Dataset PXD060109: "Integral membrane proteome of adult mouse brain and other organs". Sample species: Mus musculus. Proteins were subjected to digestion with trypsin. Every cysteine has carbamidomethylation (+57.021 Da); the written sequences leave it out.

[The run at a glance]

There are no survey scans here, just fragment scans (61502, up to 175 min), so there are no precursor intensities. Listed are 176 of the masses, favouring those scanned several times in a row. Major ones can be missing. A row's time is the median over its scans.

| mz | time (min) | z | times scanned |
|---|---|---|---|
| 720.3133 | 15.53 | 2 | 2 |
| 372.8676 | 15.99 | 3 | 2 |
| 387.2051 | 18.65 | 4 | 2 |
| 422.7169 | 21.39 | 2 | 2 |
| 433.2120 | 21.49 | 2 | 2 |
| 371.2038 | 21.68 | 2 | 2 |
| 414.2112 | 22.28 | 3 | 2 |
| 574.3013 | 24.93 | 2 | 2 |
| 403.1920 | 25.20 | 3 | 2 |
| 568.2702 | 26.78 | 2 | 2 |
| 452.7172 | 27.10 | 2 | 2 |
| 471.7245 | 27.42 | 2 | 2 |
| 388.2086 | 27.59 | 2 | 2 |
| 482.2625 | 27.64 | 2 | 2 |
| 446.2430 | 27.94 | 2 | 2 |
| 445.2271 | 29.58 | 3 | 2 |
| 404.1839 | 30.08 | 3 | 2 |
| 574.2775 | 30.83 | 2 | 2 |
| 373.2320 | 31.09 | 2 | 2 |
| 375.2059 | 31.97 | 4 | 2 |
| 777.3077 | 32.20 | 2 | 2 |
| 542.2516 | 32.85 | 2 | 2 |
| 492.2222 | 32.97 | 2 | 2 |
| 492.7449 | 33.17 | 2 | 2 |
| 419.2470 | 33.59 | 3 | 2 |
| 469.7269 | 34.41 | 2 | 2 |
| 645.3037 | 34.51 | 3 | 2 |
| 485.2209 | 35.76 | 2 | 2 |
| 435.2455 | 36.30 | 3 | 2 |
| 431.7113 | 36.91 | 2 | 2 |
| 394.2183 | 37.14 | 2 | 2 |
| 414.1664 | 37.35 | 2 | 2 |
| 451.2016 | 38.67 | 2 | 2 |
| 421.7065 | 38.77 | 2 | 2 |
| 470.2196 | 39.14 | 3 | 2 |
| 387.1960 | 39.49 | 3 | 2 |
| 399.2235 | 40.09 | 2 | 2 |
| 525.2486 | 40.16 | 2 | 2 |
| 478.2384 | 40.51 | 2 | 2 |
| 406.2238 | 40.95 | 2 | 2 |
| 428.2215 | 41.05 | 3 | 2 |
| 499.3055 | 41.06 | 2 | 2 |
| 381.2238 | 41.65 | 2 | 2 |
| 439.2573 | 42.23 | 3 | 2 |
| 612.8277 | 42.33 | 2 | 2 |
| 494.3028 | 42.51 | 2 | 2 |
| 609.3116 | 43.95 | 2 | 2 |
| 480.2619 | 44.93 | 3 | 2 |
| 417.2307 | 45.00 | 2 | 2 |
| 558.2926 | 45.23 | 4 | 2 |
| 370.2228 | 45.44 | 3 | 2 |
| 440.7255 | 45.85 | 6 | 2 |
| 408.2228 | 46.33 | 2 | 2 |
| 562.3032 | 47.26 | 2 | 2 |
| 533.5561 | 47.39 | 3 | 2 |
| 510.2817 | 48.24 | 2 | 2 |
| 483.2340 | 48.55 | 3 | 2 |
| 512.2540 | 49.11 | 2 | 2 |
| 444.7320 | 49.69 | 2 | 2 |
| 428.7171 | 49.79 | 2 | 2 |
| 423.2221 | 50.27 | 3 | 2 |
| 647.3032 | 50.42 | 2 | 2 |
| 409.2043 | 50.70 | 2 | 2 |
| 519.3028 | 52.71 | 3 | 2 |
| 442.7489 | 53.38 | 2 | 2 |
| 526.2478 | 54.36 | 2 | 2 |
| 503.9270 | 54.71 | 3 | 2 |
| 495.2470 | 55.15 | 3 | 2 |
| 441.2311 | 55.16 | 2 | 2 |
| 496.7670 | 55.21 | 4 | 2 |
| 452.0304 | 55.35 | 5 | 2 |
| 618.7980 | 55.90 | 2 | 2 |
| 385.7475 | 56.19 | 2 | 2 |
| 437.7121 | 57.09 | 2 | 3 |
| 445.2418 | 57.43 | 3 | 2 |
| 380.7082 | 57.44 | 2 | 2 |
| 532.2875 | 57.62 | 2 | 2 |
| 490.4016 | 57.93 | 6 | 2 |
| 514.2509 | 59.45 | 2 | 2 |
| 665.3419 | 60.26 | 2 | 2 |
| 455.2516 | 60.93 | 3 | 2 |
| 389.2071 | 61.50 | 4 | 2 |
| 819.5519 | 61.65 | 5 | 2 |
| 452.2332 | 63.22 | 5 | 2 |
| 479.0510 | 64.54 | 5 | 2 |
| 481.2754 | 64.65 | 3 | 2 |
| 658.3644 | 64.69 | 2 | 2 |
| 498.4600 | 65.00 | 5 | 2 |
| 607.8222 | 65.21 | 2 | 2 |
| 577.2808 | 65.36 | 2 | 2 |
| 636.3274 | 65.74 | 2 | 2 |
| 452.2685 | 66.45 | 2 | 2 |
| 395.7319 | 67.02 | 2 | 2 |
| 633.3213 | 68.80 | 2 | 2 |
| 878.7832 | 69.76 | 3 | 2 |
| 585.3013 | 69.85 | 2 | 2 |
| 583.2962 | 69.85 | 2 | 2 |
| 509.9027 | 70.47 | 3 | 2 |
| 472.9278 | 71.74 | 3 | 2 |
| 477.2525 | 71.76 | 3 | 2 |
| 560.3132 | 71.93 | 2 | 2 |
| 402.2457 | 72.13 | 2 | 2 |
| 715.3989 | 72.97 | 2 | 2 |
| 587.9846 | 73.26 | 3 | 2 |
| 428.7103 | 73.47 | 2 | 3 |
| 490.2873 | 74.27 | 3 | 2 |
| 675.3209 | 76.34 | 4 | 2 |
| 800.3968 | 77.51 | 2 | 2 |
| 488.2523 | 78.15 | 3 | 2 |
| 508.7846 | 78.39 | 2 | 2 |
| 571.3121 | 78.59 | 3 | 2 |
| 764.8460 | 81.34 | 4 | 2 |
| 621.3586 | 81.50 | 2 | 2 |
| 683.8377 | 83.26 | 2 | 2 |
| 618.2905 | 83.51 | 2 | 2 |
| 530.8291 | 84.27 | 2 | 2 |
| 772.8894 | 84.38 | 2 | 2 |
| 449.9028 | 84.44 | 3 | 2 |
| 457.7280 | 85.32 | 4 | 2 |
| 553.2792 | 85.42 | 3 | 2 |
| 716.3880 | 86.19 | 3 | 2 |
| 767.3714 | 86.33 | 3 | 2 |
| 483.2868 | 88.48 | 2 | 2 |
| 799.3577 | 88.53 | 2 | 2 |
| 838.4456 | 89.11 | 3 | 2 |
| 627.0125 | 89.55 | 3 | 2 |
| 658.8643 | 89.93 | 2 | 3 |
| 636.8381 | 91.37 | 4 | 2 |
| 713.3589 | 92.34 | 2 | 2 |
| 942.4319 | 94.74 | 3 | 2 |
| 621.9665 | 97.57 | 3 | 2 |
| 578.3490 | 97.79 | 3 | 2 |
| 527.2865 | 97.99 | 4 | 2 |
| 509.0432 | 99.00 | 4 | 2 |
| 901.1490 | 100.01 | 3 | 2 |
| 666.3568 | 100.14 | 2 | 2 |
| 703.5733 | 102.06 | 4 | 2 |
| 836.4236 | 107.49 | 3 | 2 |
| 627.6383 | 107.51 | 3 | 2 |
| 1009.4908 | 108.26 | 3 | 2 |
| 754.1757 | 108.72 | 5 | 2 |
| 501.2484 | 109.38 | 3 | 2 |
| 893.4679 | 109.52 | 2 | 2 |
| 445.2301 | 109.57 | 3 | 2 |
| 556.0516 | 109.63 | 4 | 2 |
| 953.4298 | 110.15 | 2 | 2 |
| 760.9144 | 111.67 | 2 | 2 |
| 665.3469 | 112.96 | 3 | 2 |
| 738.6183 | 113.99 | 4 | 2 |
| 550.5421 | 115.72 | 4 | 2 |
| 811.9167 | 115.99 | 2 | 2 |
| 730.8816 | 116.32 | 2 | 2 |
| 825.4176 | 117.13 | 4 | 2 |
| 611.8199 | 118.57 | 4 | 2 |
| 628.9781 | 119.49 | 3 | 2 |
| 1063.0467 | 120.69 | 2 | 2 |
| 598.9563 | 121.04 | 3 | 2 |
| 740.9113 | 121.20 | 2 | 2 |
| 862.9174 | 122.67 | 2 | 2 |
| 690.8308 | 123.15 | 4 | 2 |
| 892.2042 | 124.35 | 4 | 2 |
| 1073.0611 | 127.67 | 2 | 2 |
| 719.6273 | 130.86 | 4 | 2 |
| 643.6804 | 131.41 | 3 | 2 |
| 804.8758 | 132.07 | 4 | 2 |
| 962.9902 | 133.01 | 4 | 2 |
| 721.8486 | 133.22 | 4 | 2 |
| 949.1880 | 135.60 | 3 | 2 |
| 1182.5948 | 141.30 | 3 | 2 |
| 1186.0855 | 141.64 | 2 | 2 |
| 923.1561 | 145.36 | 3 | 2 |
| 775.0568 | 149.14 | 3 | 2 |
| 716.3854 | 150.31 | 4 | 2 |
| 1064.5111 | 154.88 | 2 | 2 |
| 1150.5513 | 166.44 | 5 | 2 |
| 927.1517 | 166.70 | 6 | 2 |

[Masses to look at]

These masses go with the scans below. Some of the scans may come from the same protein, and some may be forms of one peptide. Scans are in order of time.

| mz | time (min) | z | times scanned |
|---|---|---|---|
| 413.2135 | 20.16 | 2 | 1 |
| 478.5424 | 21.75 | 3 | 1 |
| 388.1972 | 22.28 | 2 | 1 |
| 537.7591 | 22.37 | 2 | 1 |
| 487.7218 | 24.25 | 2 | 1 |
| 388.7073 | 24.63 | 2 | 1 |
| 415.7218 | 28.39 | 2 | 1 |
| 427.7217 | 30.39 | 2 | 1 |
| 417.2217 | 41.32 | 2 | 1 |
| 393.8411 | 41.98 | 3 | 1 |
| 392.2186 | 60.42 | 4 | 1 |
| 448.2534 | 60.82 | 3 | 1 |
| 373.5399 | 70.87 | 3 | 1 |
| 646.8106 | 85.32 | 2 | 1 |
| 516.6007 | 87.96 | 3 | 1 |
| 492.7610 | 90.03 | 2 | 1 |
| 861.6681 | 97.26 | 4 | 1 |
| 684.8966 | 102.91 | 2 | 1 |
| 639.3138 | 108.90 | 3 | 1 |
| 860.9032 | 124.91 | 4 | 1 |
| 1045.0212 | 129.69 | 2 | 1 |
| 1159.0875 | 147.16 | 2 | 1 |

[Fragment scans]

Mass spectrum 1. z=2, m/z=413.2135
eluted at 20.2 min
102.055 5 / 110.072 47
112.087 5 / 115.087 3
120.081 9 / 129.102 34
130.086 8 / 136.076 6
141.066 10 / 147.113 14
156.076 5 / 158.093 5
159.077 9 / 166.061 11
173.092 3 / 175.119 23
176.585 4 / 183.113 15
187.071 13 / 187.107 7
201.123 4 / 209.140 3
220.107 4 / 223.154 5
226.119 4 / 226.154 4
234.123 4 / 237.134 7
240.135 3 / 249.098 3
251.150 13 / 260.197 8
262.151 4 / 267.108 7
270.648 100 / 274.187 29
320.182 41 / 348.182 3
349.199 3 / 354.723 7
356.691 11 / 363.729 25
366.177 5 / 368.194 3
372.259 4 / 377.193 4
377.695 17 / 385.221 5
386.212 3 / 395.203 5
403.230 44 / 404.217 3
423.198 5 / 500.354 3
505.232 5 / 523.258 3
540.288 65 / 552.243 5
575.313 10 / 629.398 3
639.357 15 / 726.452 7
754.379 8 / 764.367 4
Proposed peptide: not identified

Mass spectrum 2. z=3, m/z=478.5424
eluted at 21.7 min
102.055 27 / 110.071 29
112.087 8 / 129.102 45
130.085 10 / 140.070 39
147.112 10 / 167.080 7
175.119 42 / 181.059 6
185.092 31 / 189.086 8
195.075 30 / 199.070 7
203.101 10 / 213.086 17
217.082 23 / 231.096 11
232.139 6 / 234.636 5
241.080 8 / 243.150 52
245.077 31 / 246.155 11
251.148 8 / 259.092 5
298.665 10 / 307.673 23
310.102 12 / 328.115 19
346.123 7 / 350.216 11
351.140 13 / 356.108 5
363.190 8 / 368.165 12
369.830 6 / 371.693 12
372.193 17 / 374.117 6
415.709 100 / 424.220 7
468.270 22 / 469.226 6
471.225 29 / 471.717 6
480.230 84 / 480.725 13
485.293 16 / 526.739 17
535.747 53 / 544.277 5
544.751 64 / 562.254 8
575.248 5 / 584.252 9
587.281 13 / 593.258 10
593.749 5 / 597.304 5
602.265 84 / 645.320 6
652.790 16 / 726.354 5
Proposed peptide: ETDEESEEPGRR 99%
Source protein: Beta-secretase 1 (Bace1, P56818)
Identified fragments:
102.055 a_1
112.087 imm(R-NH3)
175.119 y_1
189.086 internal-TD-CO
199.070 internal-TD-H2O
203.101 a_2
213.086 b_2-H2O
217.082 internal-TD
231.096 b_2
234.636 y_4-NH3 2+
241.080 internal-EE-H2O
243.150 y_4 2+
245.077 internal-DE
259.092 internal-EE
298.665 y_5-H2O 2+
307.673 y_5 2+
328.115 b_3-H2O
346.123 b_3
356.108 internal-DEE-H2O
363.190 y_6-H2O 2+
372.193 y_6 2+
374.117 internal-DEE
415.709 y_7 2+
468.270 y_4-NH3
471.225 y_8-H2O 2+
471.717 y_8-NH3 2+
480.230 y_8 2+
485.293 y_4
535.747 y_9-H2O 2+
544.751 y_9 2+
593.258 y_10-H2O 2+
593.749 y_10-NH3 2+
597.304 y_5-NH3
602.265 y_10 2+
652.790 y_11 2+
726.354 y_6-NH3

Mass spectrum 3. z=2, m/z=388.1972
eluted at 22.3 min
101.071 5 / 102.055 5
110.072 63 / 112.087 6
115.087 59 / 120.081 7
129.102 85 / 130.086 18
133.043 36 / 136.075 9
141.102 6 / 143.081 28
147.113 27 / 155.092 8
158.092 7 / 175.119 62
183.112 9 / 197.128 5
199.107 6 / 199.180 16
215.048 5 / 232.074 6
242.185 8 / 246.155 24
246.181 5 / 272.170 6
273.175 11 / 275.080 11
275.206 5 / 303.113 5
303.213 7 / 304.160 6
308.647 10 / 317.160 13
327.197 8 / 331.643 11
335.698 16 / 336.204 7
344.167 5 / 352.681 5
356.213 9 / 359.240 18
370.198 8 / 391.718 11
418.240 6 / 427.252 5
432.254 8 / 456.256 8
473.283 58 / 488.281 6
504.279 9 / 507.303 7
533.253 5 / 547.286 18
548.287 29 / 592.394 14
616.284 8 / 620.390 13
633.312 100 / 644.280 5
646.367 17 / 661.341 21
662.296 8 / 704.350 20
Proposed peptide: AACNLAR 99%
Source protein: ATP-dependent 6-phosphofructokinase, platelet type (Pfkp, Q9WUA3)
Identified fragments:
112.087 imm(R-NH3)
115.087 a_2
133.043 imm(C(cam))
143.081 b_2
158.092 y_1-NH3
175.119 y_1
232.074 internal-AC
246.155 y_2
275.080 internal-CN
303.113 b_3
308.647 y_5-NH3 2+
317.160 y_5 2+
344.167 y_6-NH3 2+
352.681 y_6 2+
359.240 y_3
456.256 y_4-NH3
473.283 y_4
616.284 y_5-NH3
633.312 y_5
704.350 y_6

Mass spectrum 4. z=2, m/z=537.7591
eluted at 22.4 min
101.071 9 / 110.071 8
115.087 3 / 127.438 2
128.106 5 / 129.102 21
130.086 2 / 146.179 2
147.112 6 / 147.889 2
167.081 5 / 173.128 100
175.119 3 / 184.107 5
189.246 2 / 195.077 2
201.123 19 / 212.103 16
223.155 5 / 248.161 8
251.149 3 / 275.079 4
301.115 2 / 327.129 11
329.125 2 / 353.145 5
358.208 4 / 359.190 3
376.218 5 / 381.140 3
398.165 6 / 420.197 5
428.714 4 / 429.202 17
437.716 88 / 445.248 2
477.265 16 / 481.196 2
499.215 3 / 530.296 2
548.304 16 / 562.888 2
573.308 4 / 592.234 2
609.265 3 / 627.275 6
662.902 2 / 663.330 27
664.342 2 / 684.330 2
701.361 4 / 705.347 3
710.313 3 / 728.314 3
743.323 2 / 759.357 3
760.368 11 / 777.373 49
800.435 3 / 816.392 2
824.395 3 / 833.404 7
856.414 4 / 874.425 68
Proposed peptide: CNVQQGNVR 90%
Source protein: G protein-activated inward rectifier potassium channel 3 (Kcnj9, P48543)
Identified fragments:
101.071 imm(Q)
175.119 y_1
275.079 b_2
445.248 y_4
573.308 y_5
684.330 y_6-NH3
701.361 y_6
800.435 y_7

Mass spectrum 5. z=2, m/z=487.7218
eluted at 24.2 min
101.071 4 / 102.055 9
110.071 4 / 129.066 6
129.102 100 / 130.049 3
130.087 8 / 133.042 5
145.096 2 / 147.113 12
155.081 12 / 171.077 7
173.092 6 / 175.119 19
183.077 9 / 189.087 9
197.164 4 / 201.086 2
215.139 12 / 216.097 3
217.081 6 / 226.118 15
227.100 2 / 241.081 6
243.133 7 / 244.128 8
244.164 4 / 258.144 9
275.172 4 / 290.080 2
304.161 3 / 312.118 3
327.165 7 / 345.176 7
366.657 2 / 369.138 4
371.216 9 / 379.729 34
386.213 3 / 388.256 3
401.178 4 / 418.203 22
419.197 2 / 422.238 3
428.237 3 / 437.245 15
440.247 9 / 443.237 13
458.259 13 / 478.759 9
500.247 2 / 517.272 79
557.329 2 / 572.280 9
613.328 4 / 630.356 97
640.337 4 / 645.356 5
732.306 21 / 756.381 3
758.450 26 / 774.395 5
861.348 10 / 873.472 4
Proposed peptide: IECEGPNR 90%
Source protein: Phospholipid-transporting ATPase IB (Atp8a2, P98200)
Identified fragments:
102.055 imm(E)
133.042 imm(C(cam))
175.119 y_1
215.139 a_2
243.133 b_2
366.657 y_6 2+
386.213 y_3
443.237 y_4
572.280 y_5
732.306 y_6
861.348 y_7

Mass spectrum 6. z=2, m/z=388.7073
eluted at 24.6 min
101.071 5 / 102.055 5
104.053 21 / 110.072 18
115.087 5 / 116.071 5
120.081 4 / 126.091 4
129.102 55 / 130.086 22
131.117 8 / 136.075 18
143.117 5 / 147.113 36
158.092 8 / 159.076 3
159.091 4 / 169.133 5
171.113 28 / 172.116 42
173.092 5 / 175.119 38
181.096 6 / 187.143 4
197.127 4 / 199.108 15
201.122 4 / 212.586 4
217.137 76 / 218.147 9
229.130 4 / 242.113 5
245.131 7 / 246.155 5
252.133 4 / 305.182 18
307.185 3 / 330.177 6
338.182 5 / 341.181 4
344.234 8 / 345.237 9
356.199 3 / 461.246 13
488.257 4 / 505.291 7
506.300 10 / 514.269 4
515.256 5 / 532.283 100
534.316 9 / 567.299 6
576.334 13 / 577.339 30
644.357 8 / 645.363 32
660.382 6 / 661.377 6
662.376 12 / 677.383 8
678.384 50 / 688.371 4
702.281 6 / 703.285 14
Proposed peptide: MIANTAR 98%
Source protein: Rap guanine nucleotide exchange factor 4 (Rapgef4, Q9EQZ6)
Identified fragments:
104.053 imm(M)
158.092 y_1-NH3
175.119 y_1
217.137 a_2
229.130 y_2-NH3
245.131 b_2
246.155 y_2
330.177 y_3-NH3
461.246 y_4
514.269 y_5-H2O
515.256 y_5-NH3
532.283 y_5
645.363 y_6

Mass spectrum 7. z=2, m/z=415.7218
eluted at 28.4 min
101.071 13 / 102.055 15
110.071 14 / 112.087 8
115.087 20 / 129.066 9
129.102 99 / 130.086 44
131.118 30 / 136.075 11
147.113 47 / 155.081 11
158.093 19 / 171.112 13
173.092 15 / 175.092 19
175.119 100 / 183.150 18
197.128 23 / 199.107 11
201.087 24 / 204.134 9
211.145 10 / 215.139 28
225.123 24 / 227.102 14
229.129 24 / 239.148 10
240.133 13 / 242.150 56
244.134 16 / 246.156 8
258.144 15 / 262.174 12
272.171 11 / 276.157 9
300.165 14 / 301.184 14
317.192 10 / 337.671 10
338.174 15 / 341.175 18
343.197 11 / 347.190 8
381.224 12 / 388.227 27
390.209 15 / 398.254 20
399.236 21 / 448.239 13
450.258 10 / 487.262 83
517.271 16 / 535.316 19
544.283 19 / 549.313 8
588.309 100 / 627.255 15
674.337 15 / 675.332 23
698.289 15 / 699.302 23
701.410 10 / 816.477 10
Proposed peptide: ELAEAAAR 99%
Source protein: G protein-activated inward rectifier potassium channel 3 (Kcnj9, P48543)
Identified fragments:
102.055 a_1
112.087 imm(R-NH3)
158.093 y_1-NH3
175.119 y_1
215.139 a_2
225.123 b_2-H2O
229.129 y_2-NH3
246.156 y_2
300.165 y_3-NH3
317.192 y_3
388.227 y_4
517.271 y_5
588.309 y_6

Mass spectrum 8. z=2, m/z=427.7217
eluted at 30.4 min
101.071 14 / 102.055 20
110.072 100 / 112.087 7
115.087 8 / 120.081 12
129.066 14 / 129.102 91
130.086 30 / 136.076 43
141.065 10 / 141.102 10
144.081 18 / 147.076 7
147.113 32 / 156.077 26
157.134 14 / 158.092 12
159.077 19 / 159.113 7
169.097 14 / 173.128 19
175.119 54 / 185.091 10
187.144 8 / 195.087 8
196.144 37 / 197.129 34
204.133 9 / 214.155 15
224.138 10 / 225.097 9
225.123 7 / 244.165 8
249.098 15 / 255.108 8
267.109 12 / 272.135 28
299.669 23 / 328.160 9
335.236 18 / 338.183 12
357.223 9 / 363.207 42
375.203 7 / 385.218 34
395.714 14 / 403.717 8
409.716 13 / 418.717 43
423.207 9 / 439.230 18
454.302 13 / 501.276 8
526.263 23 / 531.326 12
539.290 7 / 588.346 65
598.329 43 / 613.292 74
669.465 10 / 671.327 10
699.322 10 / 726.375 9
Proposed peptide: QLSSTYR 99%
Source protein: Beta-secretase 1 (Bace1, P56818)
Identified fragments:
101.071 a_1
112.087 imm(R-NH3)
136.076 imm(Y)
158.092 y_1-NH3
175.119 y_1
214.155 a_2
224.138 b_2-H2O
225.123 b_2-NH3
338.183 y_2
418.717 precursor-H2O 2+
439.230 y_3
526.263 y_4
613.292 y_5
726.375 y_6

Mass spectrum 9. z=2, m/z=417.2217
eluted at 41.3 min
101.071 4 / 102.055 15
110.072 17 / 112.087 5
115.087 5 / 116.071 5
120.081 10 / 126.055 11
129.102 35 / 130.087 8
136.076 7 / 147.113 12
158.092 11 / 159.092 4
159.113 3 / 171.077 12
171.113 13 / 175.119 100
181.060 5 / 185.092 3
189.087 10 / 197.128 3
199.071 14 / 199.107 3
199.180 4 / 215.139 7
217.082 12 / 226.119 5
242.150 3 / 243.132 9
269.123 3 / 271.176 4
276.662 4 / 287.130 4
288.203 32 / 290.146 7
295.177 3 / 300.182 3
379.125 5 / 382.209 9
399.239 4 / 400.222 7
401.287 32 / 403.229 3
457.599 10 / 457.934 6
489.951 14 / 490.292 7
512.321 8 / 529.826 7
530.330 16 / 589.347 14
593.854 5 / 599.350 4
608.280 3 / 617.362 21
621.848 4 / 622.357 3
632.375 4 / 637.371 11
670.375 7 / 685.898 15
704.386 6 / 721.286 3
Proposed peptide: ESSELLR 99%
Source protein: Rap guanine nucleotide exchange factor 4 (Rapgef4, Q9EQZ6)
Identified fragments:
102.055 a_1
112.087 imm(R-NH3)
158.092 y_1-NH3
175.119 y_1
189.087 a_2
199.071 b_2-H2O
215.139 internal-EL-CO
217.082 b_2
243.132 internal-EL
271.176 y_2-NH3
288.203 y_2
300.182 y_5-H2O 2+
401.287 y_3
512.321 y_4-H2O
530.330 y_4
599.350 y_5-H2O
617.362 y_5

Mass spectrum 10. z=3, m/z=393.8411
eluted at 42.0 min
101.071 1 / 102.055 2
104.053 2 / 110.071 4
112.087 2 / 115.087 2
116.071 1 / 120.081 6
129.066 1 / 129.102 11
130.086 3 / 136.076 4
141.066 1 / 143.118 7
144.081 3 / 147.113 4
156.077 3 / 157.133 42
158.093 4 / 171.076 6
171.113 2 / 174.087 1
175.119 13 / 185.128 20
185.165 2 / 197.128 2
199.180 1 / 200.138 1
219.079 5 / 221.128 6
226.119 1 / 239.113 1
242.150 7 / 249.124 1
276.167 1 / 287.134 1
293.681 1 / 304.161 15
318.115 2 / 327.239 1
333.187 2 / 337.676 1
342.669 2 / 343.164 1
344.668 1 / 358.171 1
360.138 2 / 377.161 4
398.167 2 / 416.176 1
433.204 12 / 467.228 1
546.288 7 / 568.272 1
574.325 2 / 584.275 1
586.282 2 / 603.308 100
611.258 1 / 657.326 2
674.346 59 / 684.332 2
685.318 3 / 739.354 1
Proposed peptide: DMTFTHEGNK 90%
Source protein: Rap guanine nucleotide exchange factor 4 (Rapgef4, Q9EQZ6)
Identified fragments:
102.055 imm(E)
104.053 imm(M)
110.071 imm(H)
120.081 imm(F)
129.102 y_1-H2O
130.086 y_1-NH3
147.113 y_1
219.079 a_2
343.164 y_6 2+
467.228 y_8 2+
584.275 y_5
685.318 y_6

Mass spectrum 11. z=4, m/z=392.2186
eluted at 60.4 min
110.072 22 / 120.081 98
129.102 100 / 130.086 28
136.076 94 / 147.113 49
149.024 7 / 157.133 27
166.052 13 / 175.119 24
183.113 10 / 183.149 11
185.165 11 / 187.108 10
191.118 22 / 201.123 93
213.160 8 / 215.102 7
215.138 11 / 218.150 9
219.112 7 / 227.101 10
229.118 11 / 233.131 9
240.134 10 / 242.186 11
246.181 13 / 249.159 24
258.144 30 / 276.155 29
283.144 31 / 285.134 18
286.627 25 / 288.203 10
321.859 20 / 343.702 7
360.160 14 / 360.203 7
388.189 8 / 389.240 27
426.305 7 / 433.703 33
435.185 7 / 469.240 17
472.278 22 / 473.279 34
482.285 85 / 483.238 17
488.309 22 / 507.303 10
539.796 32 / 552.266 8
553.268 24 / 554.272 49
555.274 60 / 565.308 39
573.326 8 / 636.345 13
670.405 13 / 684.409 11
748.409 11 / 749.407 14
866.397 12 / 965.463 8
Proposed peptide: LKEHDQDVLVLEK 99%
Source protein: Rap guanine nucleotide exchange factor 4 (Rapgef4, Q9EQZ6)
Identified fragments:
110.072 imm(H)
129.102 y_1-H2O
130.086 y_1-NH3
147.113 y_1
242.186 b_2
258.144 y_2-H2O
276.155 y_2
389.240 y_3
433.703 b_7 2+
472.278 y_8 2+
483.238 b_8 2+
488.309 y_4
866.397 b_7
965.463 b_8

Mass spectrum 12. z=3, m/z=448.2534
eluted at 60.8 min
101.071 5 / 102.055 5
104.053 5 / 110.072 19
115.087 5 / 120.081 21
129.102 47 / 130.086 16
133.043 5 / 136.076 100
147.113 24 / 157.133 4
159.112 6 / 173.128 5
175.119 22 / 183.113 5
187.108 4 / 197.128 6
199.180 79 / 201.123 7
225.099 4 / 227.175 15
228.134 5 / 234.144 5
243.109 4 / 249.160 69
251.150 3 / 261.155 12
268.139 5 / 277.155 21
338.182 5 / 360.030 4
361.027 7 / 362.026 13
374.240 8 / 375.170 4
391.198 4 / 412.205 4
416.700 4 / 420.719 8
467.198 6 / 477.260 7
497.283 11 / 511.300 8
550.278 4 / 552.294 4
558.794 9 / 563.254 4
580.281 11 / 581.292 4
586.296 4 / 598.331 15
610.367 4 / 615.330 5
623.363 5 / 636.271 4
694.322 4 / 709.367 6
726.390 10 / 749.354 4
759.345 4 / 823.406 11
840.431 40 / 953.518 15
Proposed peptide: IIYLNQSHLNK 99%
Source protein: Phospholipid-transporting ATPase IB (Atp8a2, P98200)
Identified fragments:
101.071 imm(Q)
110.072 imm(H)
129.102 y_1-H2O
130.086 y_1-NH3
136.076 imm(Y)
147.113 y_1
199.180 a_2
225.099 internal-SH
227.175 b_2
228.134 internal-LN
243.109 internal-NQ
249.160 internal-IY-CO
251.150 internal-HL
261.155 y_2
277.155 internal-IY
338.182 internal-SHL
374.240 y_3
391.198 internal-YLN
412.205 y_7-NH3 2+
420.719 y_7 2+
467.198 internal-NQSH
477.260 y_8 2+
511.300 y_4
550.278 y_9-NH3 2+
558.794 y_9 2+
598.331 y_5
615.330 y_10 2+
709.367 y_6-NH3
726.390 y_6
823.406 y_7-NH3
840.431 y_7
953.518 y_8

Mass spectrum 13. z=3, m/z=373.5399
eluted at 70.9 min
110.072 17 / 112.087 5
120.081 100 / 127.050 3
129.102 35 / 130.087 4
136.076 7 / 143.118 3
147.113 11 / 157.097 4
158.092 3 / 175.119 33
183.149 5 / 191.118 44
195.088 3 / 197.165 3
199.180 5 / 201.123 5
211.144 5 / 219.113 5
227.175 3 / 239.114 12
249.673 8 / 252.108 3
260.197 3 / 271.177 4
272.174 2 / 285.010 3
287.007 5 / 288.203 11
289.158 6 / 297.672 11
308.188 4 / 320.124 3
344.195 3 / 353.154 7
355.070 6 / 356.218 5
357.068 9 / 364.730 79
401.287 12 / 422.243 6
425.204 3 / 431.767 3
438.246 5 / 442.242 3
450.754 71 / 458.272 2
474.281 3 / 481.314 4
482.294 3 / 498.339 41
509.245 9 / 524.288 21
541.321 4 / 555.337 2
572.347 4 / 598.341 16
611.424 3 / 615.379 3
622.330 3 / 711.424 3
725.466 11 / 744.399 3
Proposed peptide: AFGDLGNLRR 98%
Source protein: SLIT and NTRK-like protein 5 (Slitrk5, Q810B7)
Identified fragments:
112.087 imm(R-NH3)
120.081 imm(F)
158.092 y_1-NH3
175.119 y_1
191.118 a_2
219.113 b_2
308.188 y_5 2+
320.124 internal-FGD
356.218 y_6-NH3 2+
364.730 y_6 2+
422.243 y_7 2+
442.242 y_8-NH3 2+
450.754 y_8 2+
524.288 y_9 2+
541.321 y_4-NH3
598.341 y_5-NH3
711.424 y_6-NH3
Probable co-eluting peptide: GVTHNIPLLR, 3+, precursor 373.89. Ions: b_2 157.097, y_2 288.203, y_3 401.287, y_4 498.339, b_5 509.245, y_5 611.424, b_6 622.330, y_6 725.466

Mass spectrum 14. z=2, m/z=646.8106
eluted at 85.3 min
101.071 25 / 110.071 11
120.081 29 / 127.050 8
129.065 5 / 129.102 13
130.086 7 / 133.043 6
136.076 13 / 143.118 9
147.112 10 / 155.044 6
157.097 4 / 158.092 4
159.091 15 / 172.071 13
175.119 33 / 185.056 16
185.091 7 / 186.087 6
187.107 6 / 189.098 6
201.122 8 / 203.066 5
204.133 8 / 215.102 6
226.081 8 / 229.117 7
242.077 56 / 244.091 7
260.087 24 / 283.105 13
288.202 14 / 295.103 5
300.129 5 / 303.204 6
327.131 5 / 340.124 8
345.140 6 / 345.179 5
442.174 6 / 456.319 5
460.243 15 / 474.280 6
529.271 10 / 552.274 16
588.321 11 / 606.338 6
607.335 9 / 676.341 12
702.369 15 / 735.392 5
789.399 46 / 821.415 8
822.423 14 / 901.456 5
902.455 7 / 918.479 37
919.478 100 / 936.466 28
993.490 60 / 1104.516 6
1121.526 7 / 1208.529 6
Proposed peptide: GNQGFSNNWLR 99%
Source protein: Cartilage acidic protein 1 (Crtac1, Q8R555)
Identified fragments:
101.071 imm(Q)
120.081 imm(F)
155.044 b_2-NH3
158.092 y_1-NH3
159.091 imm(W)
172.071 b_2
175.119 y_1
283.105 b_3-NH3
288.202 y_2
300.129 b_3
340.124 b_4-NH3
474.280 y_3
552.274 y_9-H2O 2+
588.321 y_4
702.369 y_5
789.399 y_6
936.466 y_7
993.490 y_8
1104.516 y_9-NH3

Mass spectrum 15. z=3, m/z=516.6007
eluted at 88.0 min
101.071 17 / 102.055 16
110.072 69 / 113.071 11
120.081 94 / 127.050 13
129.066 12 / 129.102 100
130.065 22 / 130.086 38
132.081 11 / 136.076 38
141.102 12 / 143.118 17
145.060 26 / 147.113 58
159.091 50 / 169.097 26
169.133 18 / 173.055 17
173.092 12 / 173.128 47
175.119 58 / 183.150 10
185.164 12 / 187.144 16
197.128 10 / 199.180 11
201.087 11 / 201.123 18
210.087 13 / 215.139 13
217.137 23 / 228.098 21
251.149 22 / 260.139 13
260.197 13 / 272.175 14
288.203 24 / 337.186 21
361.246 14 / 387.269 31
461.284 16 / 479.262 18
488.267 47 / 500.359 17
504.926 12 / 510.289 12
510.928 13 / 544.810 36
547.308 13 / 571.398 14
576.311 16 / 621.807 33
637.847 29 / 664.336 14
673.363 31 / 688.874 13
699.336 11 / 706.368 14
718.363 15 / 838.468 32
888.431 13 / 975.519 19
Proposed peptide: DGTWLHSDKFTLK 99%
Source protein: Mast/stem cell growth factor receptor Kit (Kit, P05532)
Identified fragments:
110.072 imm(H)
120.081 imm(F)
129.102 y_1-H2O
130.086 y_1-NH3
145.060 a_2
147.113 y_1
159.091 imm(W)
173.055 b_2
260.197 y_2
361.246 y_3
479.262 y_8-H2O 2+
488.267 y_8 2+
510.928 precursor-NH3 3+
544.810 y_9 2+
637.847 y_10 2+
838.468 y_7
975.519 y_8

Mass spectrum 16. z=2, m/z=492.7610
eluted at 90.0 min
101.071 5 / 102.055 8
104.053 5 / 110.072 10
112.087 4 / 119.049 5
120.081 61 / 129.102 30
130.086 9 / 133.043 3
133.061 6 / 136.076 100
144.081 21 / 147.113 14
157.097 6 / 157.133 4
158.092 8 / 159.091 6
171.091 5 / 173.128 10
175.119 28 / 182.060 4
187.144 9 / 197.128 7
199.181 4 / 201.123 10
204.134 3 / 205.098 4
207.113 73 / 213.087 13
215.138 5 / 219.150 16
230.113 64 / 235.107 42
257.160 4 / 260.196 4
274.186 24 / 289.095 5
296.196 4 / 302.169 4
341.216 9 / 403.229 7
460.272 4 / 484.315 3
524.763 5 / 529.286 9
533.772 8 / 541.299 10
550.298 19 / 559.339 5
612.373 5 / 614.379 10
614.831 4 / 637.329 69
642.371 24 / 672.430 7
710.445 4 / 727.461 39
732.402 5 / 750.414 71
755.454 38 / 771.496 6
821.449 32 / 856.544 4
Proposed peptide: YALSFEVR 99%
Source protein: Phospholipid-transporting ATPase IB (Atp8a2, P98200)
Identified fragments:
102.055 imm(E)
112.087 imm(R-NH3)
120.081 imm(F)
136.076 imm(Y)
158.092 y_1-NH3
173.128 internal-LS-CO
175.119 y_1
201.123 internal-LS
207.113 a_2
235.107 b_2
257.160 y_2-NH3
274.186 y_2
403.229 y_3
550.298 y_4
637.329 y_5
732.402 y_6-H2O
750.414 y_6
821.449 y_7

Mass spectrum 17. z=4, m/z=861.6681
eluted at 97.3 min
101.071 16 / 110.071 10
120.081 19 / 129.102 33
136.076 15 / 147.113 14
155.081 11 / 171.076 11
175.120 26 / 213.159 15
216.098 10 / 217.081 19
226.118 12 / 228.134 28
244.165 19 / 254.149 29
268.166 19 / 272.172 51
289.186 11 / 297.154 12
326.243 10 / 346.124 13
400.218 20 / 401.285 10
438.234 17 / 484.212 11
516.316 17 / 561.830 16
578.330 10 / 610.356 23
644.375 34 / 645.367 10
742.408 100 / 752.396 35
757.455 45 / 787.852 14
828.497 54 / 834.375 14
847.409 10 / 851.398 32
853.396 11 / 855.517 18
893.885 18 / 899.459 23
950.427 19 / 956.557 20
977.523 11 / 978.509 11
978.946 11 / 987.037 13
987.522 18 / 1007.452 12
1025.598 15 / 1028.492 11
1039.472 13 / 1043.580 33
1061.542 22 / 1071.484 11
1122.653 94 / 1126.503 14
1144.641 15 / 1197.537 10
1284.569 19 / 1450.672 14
Proposed peptide: KAVLASM[Oxidation]DNENM[Oxidation]HTPDIGGQGTTSQAIQDIIR 90%
Source protein: Isocitrate dehydrogenase [NAD] subunit gamma 1, mitochondrial (Idh3g, P70404)
Identified fragments:
101.071 imm(Q)
110.071 imm(H)
175.120 y_1
228.134 internal-IGG
400.218 internal-SQAI
401.285 y_3
516.316 y_4
644.375 y_5
757.455 y_6
787.852 b_14 2+
828.497 y_7
893.885 b_16 2+
950.427 b_17 2+
956.557 y_8
978.946 b_18 2+
1007.452 b_19 2+
1043.580 y_9
1071.484 b_20 2+
1144.641 y_10

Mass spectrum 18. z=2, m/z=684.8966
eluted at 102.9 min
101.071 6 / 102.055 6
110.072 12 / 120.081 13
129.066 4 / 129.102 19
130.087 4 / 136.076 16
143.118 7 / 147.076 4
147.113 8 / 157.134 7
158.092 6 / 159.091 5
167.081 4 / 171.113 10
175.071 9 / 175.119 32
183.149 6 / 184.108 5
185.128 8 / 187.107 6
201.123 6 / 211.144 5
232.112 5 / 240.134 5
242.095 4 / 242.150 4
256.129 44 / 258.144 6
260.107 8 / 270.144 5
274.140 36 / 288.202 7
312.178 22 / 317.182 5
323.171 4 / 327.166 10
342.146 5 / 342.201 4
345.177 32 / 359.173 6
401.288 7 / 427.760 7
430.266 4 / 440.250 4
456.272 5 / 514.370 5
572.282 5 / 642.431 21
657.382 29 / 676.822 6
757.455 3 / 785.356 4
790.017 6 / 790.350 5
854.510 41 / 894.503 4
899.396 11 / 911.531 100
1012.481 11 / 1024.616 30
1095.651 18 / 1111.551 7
Proposed peptide: SSVALGPDQILLR 99%
Source protein: Phospholipid-transporting ATPase IB (Atp8a2, P98200)
Identified fragments:
101.071 imm(Q)
143.118 internal-VA-CO
147.076 a_2
157.134 internal-AL-CO
158.092 y_1-NH3
171.113 internal-VA
175.071 b_2
175.119 y_1
185.128 internal-AL
187.107 internal-SV
240.134 internal-SVA-H2O
242.150 internal-QI
256.129 b_3-H2O
258.144 internal-SVA
274.140 b_3
288.202 y_2
317.182 a_4
327.166 b_4-H2O
345.177 b_4
401.288 y_3
427.760 y_7 2+
440.250 b_5-H2O
456.272 y_8 2+
514.370 y_4
642.431 y_5
757.455 y_6
854.510 y_7
894.503 y_8-NH3
911.531 y_8
1024.616 y_9
1095.651 y_10

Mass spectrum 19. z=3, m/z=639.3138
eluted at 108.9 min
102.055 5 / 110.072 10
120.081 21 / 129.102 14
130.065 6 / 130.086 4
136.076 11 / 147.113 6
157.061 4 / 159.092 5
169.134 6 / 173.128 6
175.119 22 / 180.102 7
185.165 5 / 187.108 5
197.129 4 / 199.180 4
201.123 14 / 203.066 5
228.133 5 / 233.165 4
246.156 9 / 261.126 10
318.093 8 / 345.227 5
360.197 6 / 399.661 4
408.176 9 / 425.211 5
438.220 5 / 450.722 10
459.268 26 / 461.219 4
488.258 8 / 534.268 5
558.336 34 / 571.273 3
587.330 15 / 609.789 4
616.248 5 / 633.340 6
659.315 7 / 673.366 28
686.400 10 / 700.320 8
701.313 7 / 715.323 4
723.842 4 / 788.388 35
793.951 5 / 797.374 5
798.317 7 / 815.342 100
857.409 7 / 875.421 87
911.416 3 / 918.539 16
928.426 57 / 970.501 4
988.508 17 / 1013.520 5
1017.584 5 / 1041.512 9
Proposed peptide: NNRWEDILSDDVNVAR 99%
Source protein: Cartilage acidic protein 1 (Crtac1, Q8R555)
Identified fragments:
102.055 imm(E)
159.092 imm(W)
173.128 internal-LS-CO
175.119 y_1
201.123 internal-LS
203.066 internal-SD
246.156 y_2
318.093 internal-SDD
345.227 y_3
399.661 b_6-NH3 2+
408.176 b_6 2+
438.220 y_8 2+
459.268 y_4
558.336 y_5
571.273 b_4
673.366 y_6
700.320 b_5
788.388 y_7
798.317 b_6-NH3
815.342 b_6
857.409 y_8-H2O
875.421 y_8
928.426 b_7
970.501 y_9-H2O
988.508 y_9
1013.520 a_8
1041.512 b_8
Probable co-eluting peptide: LGELDGEITSTLVVQQGR, 3+, precursor 639.01. Ions: y_3 360.197, y_4 488.258, y_5 587.330, y_6 686.400

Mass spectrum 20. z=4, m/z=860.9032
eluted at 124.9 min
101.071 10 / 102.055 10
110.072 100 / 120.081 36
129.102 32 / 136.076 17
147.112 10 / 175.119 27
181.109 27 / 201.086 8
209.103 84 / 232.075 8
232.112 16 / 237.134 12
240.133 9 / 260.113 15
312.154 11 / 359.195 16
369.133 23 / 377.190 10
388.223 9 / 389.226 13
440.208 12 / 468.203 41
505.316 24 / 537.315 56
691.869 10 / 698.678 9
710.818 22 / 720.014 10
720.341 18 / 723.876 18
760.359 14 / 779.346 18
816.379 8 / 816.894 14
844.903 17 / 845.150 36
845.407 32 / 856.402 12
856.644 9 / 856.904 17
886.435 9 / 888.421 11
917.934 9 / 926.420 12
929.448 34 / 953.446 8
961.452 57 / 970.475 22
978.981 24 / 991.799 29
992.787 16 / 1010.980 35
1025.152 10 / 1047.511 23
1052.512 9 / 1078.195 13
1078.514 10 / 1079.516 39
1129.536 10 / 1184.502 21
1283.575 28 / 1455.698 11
Proposed peptide: HACVPVDFEEVHVSSN[Deamidated]ADEEDIRNAIM[Oxidation]AIR 85%; or another sequence or form 15%
Source protein: Isocitrate dehydrogenase [NAD] subunit gamma 1, mitochondrial (Idh3g, P70404)
Identified fragments:
102.055 imm(E)
110.072 imm(H)
120.081 imm(F)
175.119 y_1
181.109 a_2
209.103 b_2
232.075 internal-AC
237.134 internal-VH
312.154 internal-PVD
369.133 b_3
440.208 a_4
468.203 b_4
505.316 y_9-CH4SO 2+
537.315 y_9 2+
691.869 y_12-CH4SO 2+
710.818 b_12 2+
720.014 y_19 3+
723.876 y_12 2+
760.359 b_13 2+
779.346 b_7
816.894 y_14 2+
844.903 precursor-CH4SO 4+
845.150 precursor-CH4SO 4+ M+1
845.407 precursor-CH4SO 4+ M+2
856.402 precursor-H2O 4+
856.644 precursor-NH3 4+
917.934 y_16 2+
926.420 b_8
929.448 y_17-CH4SO 2+
961.452 y_17 2+
978.981 y_18-CH4SO 2+
991.799 y_26 3+
1010.980 y_18 2+
1047.511 y_19-CH4SO 2+
1079.516 y_19 2+
1184.502 b_10
1283.575 b_11

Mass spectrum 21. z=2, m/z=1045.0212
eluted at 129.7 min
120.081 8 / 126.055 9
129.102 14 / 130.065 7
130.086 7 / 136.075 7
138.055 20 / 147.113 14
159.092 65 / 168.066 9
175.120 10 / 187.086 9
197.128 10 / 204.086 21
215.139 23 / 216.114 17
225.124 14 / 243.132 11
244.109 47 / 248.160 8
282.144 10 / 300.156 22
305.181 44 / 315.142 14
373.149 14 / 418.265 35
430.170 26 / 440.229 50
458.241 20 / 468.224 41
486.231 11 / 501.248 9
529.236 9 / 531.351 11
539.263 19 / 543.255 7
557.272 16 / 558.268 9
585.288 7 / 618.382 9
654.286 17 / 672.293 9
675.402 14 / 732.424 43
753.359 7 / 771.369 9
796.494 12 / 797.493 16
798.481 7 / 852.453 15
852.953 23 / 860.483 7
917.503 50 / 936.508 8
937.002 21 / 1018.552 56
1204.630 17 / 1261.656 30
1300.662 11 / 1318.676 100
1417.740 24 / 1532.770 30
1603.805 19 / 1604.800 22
Proposed peptide: EIGWADVGGWTGQGGSILGTK 99%
Source protein: ATP-dependent 6-phosphofructokinase, platelet type (Pfkp, Q9WUA3)
Identified fragments:
129.102 y_1-H2O
130.086 y_1-NH3
147.113 y_1
159.092 imm(W)
215.139 a_2
216.114 internal-GW-CO
225.124 b_2-H2O
243.132 b_2
244.109 internal-GW
248.160 y_2
282.144 b_3-H2O
300.156 b_3
305.181 y_3
373.149 internal-WAD
418.265 y_4
430.170 internal-GWAD
458.241 a_4
468.224 b_4-H2O
486.231 b_4
531.351 y_5
539.263 b_5-H2O
557.272 b_5
618.382 y_6
654.286 b_6-H2O
672.293 b_6
675.402 y_7
732.424 y_8
753.359 b_7-H2O
771.369 b_7
860.483 y_9
917.503 y_10
1018.552 y_11
1204.630 y_12
1261.656 y_13
1300.662 y_14-H2O
1318.676 y_14
1417.740 y_15
1532.770 y_16
1603.805 y_17
1604.800 y_17 M+1

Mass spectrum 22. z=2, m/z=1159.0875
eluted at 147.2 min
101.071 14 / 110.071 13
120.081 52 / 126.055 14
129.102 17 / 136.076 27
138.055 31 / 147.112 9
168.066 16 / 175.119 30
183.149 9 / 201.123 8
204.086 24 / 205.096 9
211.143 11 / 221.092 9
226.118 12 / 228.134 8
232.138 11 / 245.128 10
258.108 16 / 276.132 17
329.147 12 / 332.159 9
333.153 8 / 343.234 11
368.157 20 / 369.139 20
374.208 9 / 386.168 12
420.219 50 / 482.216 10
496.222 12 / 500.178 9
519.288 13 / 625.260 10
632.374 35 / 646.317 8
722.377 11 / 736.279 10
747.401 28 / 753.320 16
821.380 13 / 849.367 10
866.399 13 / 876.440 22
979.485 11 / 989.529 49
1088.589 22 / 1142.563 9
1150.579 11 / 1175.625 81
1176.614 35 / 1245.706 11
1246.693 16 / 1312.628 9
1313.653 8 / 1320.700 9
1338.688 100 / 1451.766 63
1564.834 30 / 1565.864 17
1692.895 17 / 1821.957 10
Proposed peptide: YGFQEQLLYSVLEDLVSTGR 99%
Source protein: E3 UFM1-protein ligase 1 (Ufl1, Q8CCJ3)
Identified fragments:
101.071 imm(Q)
120.081 imm(F)
136.076 imm(Y)
175.119 y_1
205.096 internal-GF
221.092 b_2
232.138 y_2
258.108 internal-QE
276.132 internal-FQ
333.153 internal-GFQ
368.157 b_3
386.168 internal-QEQ
420.219 y_4
496.222 b_4
519.288 y_5
625.260 b_5
632.374 y_6
736.279 b_6-NH3
747.401 y_7
753.320 b_6
849.367 b_7-NH3
866.399 b_7
876.440 y_8
979.485 b_8
989.529 y_9
1088.589 y_10
1142.563 b_9
1150.579 precursor-NH3 2+
1175.625 y_11
1320.700 y_12-H2O
1338.688 y_12
1451.766 y_13
1564.834 y_14
1692.895 y_15
1821.957 y_16

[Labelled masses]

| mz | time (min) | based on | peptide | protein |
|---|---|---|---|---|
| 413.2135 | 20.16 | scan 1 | not assigned | - |
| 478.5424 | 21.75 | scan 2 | ETDEESEEPGRR | Bace1 |
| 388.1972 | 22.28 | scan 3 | AACNLAR | Pfkp |
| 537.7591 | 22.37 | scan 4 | CNVQQGNVR | Kcnj9 |
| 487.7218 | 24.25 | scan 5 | IECEGPNR | Atp8a2 |
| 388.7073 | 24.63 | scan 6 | MIANTAR | Rapgef4 |
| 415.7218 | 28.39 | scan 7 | ELAEAAAR | Kcnj9 |
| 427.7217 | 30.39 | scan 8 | QLSSTYR | Bace1 |
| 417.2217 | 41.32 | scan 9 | ESSELLR | Rapgef4 |
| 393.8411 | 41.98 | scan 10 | DMTFTHEGNK | Rapgef4 |
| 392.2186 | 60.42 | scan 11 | LKEHDQDVLVLEK | Rapgef4 |
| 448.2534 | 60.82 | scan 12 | IIYLNQSHLNK | Atp8a2 |
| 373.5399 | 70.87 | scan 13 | AFGDLGNLRR | Slitrk5 |
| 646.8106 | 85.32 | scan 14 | GNQGFSNNWLR | Crtac1 |
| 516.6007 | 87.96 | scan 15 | DGTWLHSDKFTLK | Kit |
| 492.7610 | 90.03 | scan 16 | YALSFEVR | Atp8a2 |
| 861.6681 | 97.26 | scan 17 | KAVLASM[Oxidation]DNENM[Oxidation]HTPDIGGQGTTSQAIQDIIR | Idh3g |
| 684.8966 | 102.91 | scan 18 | SSVALGPDQILLR | Atp8a2 |
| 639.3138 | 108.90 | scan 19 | NNRWEDILSDDVNVAR | Crtac1 |
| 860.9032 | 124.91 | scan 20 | HACVPVDFEEVHVSSN[Deamidated]ADEEDIRNAIM[Oxidation]AIR | Idh3g |
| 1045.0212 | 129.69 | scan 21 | EIGWADVGGWTGQGGSILGTK | Pfkp |
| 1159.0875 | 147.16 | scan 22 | YGFQEQLLYSVLEDLVSTGR | Ufl1 |

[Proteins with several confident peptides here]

- Scans 2 and 8: 2 peptides of Beta-secretase 1 (Bace1, P56818). These scans cover residues 46-57 and 116-122 of its 501 residues.
- Scans 3 and 21: 2 peptides of ATP-dependent 6-phosphofructokinase, platelet type (Pfkp, Q9WUA3). These scans cover residues 109-115 and 459-479 of its 784 residues.
- Scans 4 and 7: 2 peptides of G protein-activated inward rectifier potassium channel 3 (Kcnj9, P48543). These scans cover residues 31-39 and 337-344 of its 393 residues.
- Scans 5, 12, 16 and 18: 4 peptides of Phospholipid-transporting ATPase IB (Atp8a2, P98200). These scans cover residues 17-27, 198-205, 220-232 and 731-738 of its 1148 residues.
- Scans 6, 9, 10 and 11: 4 peptides of Rap guanine nucleotide exchange factor 4 (Rapgef4, Q9EQZ6). These scans cover residues 131-137, 467-479, 930-939 and 953-959 of its 1011 residues.
- Scans 14 and 19: 2 peptides of Cartilage acidic protein 1 (Crtac1, Q8R555). These scans cover residues 155-170 and 438-448 of its 646 residues.
- Scans 17 and 20: 2 peptides of Isocitrate dehydrogenase [NAD] subunit gamma 1, mitochondrial (Idh3g, P70404). These scans cover residues 79-108 and 350-381 of its 393 residues.